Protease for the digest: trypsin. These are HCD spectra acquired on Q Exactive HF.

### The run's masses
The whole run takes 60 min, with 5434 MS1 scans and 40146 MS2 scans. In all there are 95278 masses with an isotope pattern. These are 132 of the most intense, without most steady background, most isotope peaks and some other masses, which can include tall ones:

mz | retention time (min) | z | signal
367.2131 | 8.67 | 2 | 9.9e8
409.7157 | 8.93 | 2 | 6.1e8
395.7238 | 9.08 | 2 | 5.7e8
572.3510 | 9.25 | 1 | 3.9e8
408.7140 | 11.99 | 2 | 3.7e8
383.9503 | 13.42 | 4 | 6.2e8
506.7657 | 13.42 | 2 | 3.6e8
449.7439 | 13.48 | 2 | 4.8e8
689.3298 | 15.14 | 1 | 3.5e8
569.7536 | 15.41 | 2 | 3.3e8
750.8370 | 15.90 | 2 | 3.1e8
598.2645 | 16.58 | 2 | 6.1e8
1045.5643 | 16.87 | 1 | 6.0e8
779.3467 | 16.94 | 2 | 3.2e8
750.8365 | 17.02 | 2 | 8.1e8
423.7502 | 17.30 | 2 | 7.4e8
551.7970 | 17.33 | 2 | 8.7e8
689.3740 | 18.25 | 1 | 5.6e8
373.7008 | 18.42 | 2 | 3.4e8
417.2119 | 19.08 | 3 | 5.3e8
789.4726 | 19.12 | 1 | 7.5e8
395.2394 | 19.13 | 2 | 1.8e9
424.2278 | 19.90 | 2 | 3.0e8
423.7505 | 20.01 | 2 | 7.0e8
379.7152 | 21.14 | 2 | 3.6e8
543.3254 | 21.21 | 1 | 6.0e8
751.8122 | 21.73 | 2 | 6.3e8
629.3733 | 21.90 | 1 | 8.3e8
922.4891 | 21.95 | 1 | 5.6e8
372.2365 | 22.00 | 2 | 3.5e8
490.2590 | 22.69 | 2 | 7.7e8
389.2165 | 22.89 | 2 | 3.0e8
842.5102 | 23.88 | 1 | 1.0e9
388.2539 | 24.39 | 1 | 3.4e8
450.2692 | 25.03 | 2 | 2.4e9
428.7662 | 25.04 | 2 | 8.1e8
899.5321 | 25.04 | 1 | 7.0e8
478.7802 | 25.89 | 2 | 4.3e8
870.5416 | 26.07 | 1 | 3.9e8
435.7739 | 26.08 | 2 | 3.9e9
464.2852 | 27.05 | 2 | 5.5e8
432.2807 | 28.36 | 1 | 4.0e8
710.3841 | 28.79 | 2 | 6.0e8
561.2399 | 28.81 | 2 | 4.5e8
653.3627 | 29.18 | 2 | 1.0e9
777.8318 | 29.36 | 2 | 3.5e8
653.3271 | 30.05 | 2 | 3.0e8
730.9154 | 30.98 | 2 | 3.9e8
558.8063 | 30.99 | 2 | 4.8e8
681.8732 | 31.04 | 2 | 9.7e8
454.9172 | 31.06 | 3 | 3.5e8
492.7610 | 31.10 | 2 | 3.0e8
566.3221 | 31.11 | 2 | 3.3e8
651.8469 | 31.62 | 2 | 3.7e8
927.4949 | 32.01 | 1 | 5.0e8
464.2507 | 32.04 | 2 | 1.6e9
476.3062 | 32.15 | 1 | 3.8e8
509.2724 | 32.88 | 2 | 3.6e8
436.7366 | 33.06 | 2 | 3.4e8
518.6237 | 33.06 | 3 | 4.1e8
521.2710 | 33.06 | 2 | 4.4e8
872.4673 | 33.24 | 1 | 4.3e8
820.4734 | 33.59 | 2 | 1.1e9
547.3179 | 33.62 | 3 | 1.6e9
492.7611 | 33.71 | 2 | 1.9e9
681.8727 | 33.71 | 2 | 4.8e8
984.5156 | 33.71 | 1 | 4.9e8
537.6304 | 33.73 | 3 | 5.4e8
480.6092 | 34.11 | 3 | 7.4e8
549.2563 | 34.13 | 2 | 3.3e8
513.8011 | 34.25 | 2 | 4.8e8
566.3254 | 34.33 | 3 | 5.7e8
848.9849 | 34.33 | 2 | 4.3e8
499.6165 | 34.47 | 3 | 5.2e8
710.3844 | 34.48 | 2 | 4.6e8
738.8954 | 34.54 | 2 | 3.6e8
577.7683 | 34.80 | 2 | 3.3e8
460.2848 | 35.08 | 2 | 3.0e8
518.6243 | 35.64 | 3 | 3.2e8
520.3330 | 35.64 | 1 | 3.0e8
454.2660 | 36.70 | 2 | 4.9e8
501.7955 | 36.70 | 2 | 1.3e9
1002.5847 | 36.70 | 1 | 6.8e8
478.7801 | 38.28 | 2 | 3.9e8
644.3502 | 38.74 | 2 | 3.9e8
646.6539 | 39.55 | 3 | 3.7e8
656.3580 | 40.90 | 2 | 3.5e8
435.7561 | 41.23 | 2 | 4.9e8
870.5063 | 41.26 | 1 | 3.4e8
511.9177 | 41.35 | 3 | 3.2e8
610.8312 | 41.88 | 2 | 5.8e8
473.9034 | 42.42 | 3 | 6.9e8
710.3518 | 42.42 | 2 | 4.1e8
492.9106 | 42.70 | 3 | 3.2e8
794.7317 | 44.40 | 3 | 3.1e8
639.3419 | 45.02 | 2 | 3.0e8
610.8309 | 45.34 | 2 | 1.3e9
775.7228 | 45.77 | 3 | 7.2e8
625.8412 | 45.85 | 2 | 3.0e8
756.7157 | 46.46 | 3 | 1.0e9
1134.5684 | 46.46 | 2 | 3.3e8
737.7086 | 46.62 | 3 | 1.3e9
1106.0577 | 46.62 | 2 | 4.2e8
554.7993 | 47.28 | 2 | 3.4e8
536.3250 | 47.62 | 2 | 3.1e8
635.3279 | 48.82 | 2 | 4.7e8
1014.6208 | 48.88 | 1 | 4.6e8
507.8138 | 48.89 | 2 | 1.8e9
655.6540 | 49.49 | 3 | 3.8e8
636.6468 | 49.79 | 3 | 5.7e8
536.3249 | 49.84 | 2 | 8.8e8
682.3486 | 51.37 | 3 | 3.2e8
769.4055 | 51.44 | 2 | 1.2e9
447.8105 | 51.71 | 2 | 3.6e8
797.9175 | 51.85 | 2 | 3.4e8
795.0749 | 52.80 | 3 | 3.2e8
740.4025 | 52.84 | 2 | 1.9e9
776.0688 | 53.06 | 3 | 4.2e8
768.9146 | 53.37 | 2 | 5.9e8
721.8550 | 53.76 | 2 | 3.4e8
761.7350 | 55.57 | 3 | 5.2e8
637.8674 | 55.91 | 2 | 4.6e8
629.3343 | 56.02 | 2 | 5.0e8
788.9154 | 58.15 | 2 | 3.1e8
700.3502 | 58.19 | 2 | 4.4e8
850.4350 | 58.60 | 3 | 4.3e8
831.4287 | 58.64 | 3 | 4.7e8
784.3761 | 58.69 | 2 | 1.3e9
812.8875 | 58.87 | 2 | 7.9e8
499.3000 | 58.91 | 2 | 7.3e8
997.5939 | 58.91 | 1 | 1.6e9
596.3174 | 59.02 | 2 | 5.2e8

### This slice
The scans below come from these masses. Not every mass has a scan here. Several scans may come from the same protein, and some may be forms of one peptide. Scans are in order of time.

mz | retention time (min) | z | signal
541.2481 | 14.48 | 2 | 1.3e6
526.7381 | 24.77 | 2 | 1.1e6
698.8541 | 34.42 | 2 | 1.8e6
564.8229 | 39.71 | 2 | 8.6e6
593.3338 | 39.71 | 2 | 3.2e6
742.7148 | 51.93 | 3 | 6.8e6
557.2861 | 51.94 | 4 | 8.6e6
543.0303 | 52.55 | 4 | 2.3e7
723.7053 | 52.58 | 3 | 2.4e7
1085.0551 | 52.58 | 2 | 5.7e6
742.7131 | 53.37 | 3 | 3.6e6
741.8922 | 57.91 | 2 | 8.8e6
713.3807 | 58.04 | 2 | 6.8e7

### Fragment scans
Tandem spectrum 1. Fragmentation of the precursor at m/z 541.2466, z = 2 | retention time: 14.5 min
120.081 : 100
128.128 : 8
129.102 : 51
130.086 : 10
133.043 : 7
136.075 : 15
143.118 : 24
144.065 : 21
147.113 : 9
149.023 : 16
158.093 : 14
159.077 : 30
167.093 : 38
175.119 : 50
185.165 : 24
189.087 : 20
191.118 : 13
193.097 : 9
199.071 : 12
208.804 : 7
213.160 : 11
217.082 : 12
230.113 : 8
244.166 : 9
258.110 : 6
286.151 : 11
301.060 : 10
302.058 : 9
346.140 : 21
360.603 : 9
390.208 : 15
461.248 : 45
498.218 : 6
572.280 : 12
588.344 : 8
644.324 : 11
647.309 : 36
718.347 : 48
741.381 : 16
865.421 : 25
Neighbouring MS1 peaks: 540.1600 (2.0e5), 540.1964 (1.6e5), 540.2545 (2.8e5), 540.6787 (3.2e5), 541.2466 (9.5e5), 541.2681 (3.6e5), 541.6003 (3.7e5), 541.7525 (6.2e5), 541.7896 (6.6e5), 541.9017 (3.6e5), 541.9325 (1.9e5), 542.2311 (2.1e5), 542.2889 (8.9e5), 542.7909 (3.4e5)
Annotation: 175.119 y1, 390.208 y3, 461.248 y4, 647.309 y5, 718.347 y6, 865.421 y7, 217.082 b2, 158.093 y1-17, 286.151 y2-17, 199.071 b2-18, 346.140 b3-18, 189.087 a2, 159.077 internal-AS, 230.113 internal-AE[Carbamidomethyl]-28, 258.110 internal-AE[Carbamidomethyl], 120.081 immonium F
Putative peptide: DTFAE[Carbamidomethyl]ASQR
Confidence: high, 90%

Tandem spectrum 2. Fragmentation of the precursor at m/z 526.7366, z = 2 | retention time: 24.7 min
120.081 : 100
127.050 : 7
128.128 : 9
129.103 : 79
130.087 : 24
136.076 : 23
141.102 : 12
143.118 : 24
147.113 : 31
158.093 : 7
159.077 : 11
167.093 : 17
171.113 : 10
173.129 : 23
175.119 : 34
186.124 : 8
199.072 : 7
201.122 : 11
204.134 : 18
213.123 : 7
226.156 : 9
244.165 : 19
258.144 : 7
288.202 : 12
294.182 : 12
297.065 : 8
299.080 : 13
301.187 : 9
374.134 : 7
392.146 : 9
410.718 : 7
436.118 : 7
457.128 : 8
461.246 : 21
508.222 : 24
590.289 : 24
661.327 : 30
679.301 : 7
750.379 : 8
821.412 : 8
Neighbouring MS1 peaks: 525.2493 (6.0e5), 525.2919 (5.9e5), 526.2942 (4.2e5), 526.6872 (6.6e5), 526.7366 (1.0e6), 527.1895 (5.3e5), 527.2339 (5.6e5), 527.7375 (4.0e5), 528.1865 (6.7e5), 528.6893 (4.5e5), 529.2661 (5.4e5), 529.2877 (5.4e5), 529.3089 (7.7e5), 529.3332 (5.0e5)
Annotation: 175.119 y1, 461.246 y4, 590.289 y5, 661.327 y6, 392.146 b3, 158.093 y1-17, 374.134 b3-18, 120.081 immonium F
Putative peptide: [Formyl]-DTFAEASQR
Confidence: low, 55%
Also possible: anything else, low, 45%

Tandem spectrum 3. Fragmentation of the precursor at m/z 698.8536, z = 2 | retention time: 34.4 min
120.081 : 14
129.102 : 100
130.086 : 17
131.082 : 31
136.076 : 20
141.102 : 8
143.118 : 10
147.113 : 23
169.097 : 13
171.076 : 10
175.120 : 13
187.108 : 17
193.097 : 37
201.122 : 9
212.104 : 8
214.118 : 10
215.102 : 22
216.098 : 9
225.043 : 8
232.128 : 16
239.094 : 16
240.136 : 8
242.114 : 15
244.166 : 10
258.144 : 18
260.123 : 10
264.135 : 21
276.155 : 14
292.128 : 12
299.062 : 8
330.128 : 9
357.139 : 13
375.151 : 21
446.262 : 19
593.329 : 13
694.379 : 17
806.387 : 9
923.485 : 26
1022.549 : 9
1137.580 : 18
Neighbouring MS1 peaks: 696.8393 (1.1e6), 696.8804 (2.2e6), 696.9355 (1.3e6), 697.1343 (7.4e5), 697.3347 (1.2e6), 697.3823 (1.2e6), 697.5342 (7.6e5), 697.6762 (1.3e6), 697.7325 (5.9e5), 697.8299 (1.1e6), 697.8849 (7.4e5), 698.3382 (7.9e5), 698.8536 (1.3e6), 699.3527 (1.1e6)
Annotation: 147.113 y1, 276.155 y2, 446.262 y4, 593.329 y5, 694.379 y6, 923.485 y8, 1022.549 y9, 1137.580 y10, 260.123 b2, 375.151 b3, 129.102 y1-18, 130.086 y1-17, 258.144 y2-18, 242.114 b2-18, 357.139 b3-18, 131.082 a1, 232.128 a2, 187.108 internal-DV-28, 201.122 internal-VT, 215.102 internal-DV, 120.081 immonium F
Putative peptide: [Carbamidomethyl]-TTDVTQTFGIEK
Confidence: moderate, 70%
Also possible: anything else, very low, 30%

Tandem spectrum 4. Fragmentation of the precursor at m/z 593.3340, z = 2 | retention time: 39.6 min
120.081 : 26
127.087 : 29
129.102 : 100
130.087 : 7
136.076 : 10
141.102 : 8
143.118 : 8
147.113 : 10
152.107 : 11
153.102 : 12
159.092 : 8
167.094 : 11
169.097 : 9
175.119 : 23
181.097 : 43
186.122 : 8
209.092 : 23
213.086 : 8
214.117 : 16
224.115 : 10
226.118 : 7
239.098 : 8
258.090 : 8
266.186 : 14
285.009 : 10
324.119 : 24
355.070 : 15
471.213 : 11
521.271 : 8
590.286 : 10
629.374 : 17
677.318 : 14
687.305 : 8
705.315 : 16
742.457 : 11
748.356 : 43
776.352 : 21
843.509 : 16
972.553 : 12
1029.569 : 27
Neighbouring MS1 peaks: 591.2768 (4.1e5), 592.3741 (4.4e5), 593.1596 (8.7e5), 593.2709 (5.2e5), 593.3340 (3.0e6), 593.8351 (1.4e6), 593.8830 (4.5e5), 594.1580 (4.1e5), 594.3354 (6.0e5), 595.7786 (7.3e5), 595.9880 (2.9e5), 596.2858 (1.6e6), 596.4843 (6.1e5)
Annotation: 175.119 y1, 629.374 y5, 742.457 y6, 843.509 y7, 972.553 y8, 1029.569 y9, 214.117 b2, 129.102 a1, 186.122 a2
Putative peptide: [Carbamidomethyl]-VGETLNLNLR
Confidence: high, 85%
Also possible: anything else, very low, 15%

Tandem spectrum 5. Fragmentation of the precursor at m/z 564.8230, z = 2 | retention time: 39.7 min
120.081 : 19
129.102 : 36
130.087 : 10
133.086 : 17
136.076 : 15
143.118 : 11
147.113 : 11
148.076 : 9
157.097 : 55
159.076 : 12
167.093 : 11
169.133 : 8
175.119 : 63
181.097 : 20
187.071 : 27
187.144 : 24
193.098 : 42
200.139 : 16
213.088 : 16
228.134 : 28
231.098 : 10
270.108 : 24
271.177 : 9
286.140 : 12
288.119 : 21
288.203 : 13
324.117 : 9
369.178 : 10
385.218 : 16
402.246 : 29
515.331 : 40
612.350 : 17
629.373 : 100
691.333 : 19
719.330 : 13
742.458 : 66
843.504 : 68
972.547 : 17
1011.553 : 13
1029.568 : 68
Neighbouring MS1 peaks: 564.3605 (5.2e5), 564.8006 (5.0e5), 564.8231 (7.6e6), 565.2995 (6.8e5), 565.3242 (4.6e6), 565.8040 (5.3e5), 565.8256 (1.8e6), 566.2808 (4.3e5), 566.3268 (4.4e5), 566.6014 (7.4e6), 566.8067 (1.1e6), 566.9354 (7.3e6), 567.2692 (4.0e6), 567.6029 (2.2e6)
Compared with scan 4, the neutral mass is about 57.02 Da lighter. Shared peaks include that scan's y1, y5, y6, y7, y8 and y9. Moved by the same mass: that scan's b2 to 157.097.
Annotation: 175.119 y1, 288.203 y2, 402.246 y3, 515.331 y4, 629.373 y5, 742.458 y6, 843.504 y7, 972.547 y8, 1029.568 y9, 157.097 b2, 286.140 b3, 271.177 y2-17, 385.218 y3-17, 612.350 y5-17, 1011.553 y9-18, 369.178 b4-18, 129.102 a2, 159.076 internal-GE-28, 187.071 internal-GE, 200.139 internal-LN-28, 213.088 internal-ET-18, 228.134 internal-LN, 231.098 internal-ET, 270.108 internal-GET-18, 288.119 internal-GET
Putative peptide: VGETLNLNLR
Confidence: very high, 99%

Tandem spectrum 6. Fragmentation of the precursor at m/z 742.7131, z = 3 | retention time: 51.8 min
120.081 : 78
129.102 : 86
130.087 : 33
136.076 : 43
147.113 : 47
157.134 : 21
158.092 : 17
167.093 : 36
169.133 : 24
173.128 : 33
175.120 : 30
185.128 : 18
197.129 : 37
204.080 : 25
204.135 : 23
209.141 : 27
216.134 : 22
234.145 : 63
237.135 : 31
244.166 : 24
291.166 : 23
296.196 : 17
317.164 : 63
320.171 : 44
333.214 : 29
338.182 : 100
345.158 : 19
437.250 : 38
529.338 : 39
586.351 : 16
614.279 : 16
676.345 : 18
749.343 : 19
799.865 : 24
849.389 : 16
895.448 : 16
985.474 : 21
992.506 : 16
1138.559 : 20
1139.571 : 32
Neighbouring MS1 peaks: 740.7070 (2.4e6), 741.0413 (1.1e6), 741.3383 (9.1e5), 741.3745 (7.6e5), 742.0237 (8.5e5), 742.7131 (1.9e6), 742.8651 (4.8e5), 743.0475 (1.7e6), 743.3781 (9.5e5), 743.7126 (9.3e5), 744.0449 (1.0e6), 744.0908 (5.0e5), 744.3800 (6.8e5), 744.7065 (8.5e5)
Annotation: 147.113 y1, 234.145 y2, 333.214 y3, 529.338 y5, 895.448 y16^2+, 338.182 b3, 437.250 b4, 799.865 b14^2+, 129.102 y1-18, 130.087 y1-17, 216.134 y2-18, 320.171 b3-18, 173.128 a2, 169.133 internal-VP-28, 197.129 internal-VP, 209.141 internal-HV-28, 237.135 internal-HV, 296.196 internal-VPV, 120.081 immonium F
Putative peptide: SLHVLDTFDGH[Carbamidomethyl]FDGVPVVSK
Confidence: very low, 10%
Also possible: SLHVLDTFD[Carbamidomethyl]GHFDGVPVVSK, very low, 10%; SLHVLD[Carbamidomethyl]TFDGHFDGVPVVSK, very low, 10%; SLHVLDTFDGHFD[Carbamidomethyl]GVPVVSK, very low, 10%; anything else, low, 60%

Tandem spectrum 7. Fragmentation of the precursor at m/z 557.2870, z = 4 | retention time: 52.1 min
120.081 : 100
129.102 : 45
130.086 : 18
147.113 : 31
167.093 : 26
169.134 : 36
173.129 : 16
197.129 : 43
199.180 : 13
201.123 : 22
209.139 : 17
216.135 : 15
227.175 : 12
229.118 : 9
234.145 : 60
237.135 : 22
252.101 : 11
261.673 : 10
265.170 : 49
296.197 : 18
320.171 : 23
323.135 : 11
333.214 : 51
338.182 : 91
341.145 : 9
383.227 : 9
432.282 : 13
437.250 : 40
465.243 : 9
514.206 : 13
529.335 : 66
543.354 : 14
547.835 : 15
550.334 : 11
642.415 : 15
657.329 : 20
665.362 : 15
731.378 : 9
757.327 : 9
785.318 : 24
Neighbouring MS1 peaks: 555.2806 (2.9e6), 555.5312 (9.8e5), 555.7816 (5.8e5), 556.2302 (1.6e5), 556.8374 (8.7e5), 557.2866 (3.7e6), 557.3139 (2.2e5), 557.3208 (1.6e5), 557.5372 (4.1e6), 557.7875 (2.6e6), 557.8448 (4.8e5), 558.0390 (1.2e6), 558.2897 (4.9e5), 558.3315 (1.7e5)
Annotation: 147.113 y1, 234.145 y2, 333.214 y3, 432.282 y4, 529.335 y5, 265.170 y5^2+, 657.329 y12^2+, 201.123 b2, 338.182 b3, 437.250 b4, 550.334 b5, 665.362 b6, 129.102 y1-18, 130.086 y1-17, 216.135 y2-18, 320.171 b3-18, 173.129 a2, 169.134 internal-VP-28, 197.129 internal-VP, 209.139 internal-HV-28, 229.118 internal-LD, 237.135 internal-HV, 296.197 internal-VPV, 383.227 internal-PVVS, 465.243 internal-HVLD, 514.206 internal-FDGH[Carbamidomethyl], 120.081 immonium F
Putative peptide: SLHVLDTFDGH[Carbamidomethyl]FDGVPVVSK
Confidence: very low, 30%
Also possible: SLHVLDTFDGHFD[Carbamidomethyl]GVPVVSK, very low, 20%; SLHVLDTFD[Carbamidomethyl]GHFDGVPVVSK, very low, 20%; anything else, very low, 30%

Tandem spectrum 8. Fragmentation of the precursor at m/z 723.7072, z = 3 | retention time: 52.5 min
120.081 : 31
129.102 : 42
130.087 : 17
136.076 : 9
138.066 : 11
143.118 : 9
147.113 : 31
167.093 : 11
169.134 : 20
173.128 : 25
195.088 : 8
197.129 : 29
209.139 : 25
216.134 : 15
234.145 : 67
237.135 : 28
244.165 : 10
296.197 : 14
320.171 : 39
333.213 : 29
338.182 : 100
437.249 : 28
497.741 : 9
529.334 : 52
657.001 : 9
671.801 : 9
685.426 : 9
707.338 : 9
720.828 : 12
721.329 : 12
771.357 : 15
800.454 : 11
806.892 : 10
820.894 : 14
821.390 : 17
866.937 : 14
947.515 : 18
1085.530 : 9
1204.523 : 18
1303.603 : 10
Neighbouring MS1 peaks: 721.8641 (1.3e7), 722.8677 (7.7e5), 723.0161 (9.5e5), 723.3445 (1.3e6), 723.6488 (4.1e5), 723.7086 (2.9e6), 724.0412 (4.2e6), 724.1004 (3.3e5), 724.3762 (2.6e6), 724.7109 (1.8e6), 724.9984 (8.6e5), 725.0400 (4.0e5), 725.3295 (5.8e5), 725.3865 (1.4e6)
Annotation: 147.113 y1, 234.145 y2, 333.213 y3, 529.334 y5, 685.426 y7, 800.454 y8, 947.515 y9, 866.937 y16^2+, 657.001 y18^3+, 338.182 b3, 437.249 b4, 1085.530 b10, 771.357 b14^2+, 820.894 b15^2+, 129.102 y1-18, 130.087 y1-17, 216.134 y2-18, 320.171 b3-18, 173.128 a2, 167.093 internal-GH-28, 169.134 internal-VP-28, 195.088 internal-GH, 197.129 internal-VP, 209.139 internal-HV-28, 237.135 internal-HV, 296.197 internal-VPV, 120.081 immonium F, 821.390 b15^2+ isotope
Putative peptide: SLHVLDTFDGHFDGVPVVSK
Confidence: very high, 99%

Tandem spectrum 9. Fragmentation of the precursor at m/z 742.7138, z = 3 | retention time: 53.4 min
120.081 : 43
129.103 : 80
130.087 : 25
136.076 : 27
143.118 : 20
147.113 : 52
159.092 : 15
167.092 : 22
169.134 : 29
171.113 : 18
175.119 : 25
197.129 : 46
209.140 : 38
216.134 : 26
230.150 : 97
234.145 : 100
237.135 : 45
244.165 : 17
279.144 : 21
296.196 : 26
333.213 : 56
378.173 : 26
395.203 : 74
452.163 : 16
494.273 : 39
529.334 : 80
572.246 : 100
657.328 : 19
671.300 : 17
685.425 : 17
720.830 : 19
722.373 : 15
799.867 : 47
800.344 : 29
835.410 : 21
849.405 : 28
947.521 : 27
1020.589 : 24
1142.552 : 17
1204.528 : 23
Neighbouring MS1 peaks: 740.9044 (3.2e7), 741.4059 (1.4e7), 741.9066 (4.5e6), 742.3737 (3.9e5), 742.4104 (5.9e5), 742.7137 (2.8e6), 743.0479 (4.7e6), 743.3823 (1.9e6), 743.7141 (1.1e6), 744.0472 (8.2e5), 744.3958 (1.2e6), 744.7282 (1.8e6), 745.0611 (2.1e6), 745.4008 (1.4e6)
Against scan 8, the neutral mass is about 57.02 Da heavier. The peaks in common include that scan's y1, y2, y3, y5, y7 and y9. Moved by the same mass, divided by the ion's charge: scan 8's b3 to 395.203, b4 to 494.273, b10 to 1142.552, b14^2+ to 799.867, b15^2+ to 849.405.
Annotation: 147.113 y1, 234.145 y2, 333.213 y3, 529.334 y5, 685.425 y7, 947.521 y9, 395.203 b3, 494.273 b4, 1142.552 b10, 799.867 b14^2+, 849.405 b15^2+, 129.103 y1-18, 130.087 y1-17, 216.134 y2-18, 230.150 a2, 169.134 internal-VP-28, 197.129 internal-VP, 209.140 internal-HV-28, 237.135 internal-HV, 296.196 internal-VPV, 120.081 immonium F
Putative peptide: [Carbamidomethyl]-SLHVLDTFDGHFDGVPVVSK
Confidence: low, 50%
Also possible: SLH[Carbamidomethyl]VLDTFDGHFDGVPVVSK, very low, 20%; anything else, very low, 30%

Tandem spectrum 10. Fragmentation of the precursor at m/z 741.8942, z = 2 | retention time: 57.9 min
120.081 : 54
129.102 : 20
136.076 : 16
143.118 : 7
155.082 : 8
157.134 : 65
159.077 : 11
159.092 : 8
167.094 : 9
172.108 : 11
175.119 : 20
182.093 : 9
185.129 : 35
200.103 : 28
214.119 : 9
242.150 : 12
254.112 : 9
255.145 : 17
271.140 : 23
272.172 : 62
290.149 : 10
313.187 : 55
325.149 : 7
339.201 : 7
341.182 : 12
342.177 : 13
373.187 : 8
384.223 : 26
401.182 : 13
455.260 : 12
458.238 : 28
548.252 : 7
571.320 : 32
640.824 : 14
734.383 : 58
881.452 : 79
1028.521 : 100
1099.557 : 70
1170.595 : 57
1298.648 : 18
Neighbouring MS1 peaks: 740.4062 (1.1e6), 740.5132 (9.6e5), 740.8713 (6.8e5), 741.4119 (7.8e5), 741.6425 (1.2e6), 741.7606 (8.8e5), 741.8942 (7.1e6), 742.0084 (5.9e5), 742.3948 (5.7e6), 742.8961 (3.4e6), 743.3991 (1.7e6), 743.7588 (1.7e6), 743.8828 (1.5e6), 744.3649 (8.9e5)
Annotation: 175.119 y1, 272.172 y2, 458.238 y3, 571.320 y4, 734.383 y5, 881.452 y6, 1028.521 y7, 1099.557 y8, 1170.595 y9, 1298.648 y10, 185.129 b2, 313.187 b3, 384.223 b4, 455.260 b5, 255.145 y2-17, 640.824 y10-18^2+, 157.134 a2, 172.108 internal-QA-28, 200.103 internal-QA, 242.150 internal-IQ, 271.140 internal-QAA, 290.149 internal-AAF, 120.081 immonium F, 136.076 immonium Y
Putative peptide: AIQAAFFYLE[Carbamidomethyl]PR
Confidence: high, 90%

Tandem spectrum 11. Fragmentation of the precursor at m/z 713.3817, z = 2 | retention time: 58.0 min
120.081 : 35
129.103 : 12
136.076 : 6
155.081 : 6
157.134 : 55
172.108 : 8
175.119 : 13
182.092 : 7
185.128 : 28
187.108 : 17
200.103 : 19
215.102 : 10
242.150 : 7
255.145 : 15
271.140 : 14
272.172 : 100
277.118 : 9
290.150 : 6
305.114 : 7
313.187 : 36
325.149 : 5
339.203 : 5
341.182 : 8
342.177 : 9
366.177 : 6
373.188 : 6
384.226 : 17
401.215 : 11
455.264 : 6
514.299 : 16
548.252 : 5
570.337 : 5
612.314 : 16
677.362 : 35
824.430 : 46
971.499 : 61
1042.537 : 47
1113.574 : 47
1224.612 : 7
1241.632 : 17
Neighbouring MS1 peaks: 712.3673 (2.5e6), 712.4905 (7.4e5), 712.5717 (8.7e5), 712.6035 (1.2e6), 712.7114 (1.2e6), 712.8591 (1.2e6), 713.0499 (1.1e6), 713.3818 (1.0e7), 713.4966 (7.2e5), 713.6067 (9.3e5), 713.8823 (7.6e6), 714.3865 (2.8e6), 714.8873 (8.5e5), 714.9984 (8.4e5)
Relative to scan 10, this peptide measures about 57.02 Da lighter. Shared peaks include that scan's b2, b3, b4, b5, y1 and y2. Moved by the same mass: that scan's y3 to 401.215, y4 to 514.299, y5 to 677.362, y6 to 824.430, y7 to 971.499.
Annotation: 175.119 y1, 272.172 y2, 401.215 y3, 514.299 y4, 677.362 y5, 824.430 y6, 971.499 y7, 1042.537 y8, 1113.574 y9, 1241.632 y10, 185.128 b2, 313.187 b3, 384.226 b4, 455.264 b5, 255.145 y2-17, 1224.612 y10-17, 612.314 y10-18^2+, 157.134 a2, 172.108 internal-QA-28, 200.103 internal-QA, 242.150 internal-IQ, 271.140 internal-QAA, 290.150 internal-AAF, 120.081 immonium F, 136.076 immonium Y
Putative peptide: AIQAAFFYLEPR
Confidence: very high, 99%

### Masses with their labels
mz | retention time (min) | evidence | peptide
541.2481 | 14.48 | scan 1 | DTFAE[Carbamidomethyl]ASQR
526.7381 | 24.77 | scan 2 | [Formyl]-DTFAEASQR (uncertain)
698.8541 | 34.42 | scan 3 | [Carbamidomethyl]-TTDVTQTFGIEK (uncertain)
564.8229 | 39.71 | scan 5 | VGETLNLNLR
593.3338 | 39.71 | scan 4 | [Carbamidomethyl]-VGETLNLNLR
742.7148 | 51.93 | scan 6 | SLHVLDTFDGH[Carbamidomethyl]FDGVPVVSK (only a guess)
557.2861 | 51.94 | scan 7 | SLHVLDTFDGH[Carbamidomethyl]FDGVPVVSK (only a guess)
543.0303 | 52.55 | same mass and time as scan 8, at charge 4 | SLHVLDTFDGHFDGVPVVSK
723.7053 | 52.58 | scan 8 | SLHVLDTFDGHFDGVPVVSK
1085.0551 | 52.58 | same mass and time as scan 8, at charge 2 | SLHVLDTFDGHFDGVPVVSK
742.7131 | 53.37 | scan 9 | [Carbamidomethyl]-SLHVLDTFDGHFDGVPVVSK (uncertain)
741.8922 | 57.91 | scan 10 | AIQAAFFYLE[Carbamidomethyl]PR
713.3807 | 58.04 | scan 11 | AIQAAFFYLEPR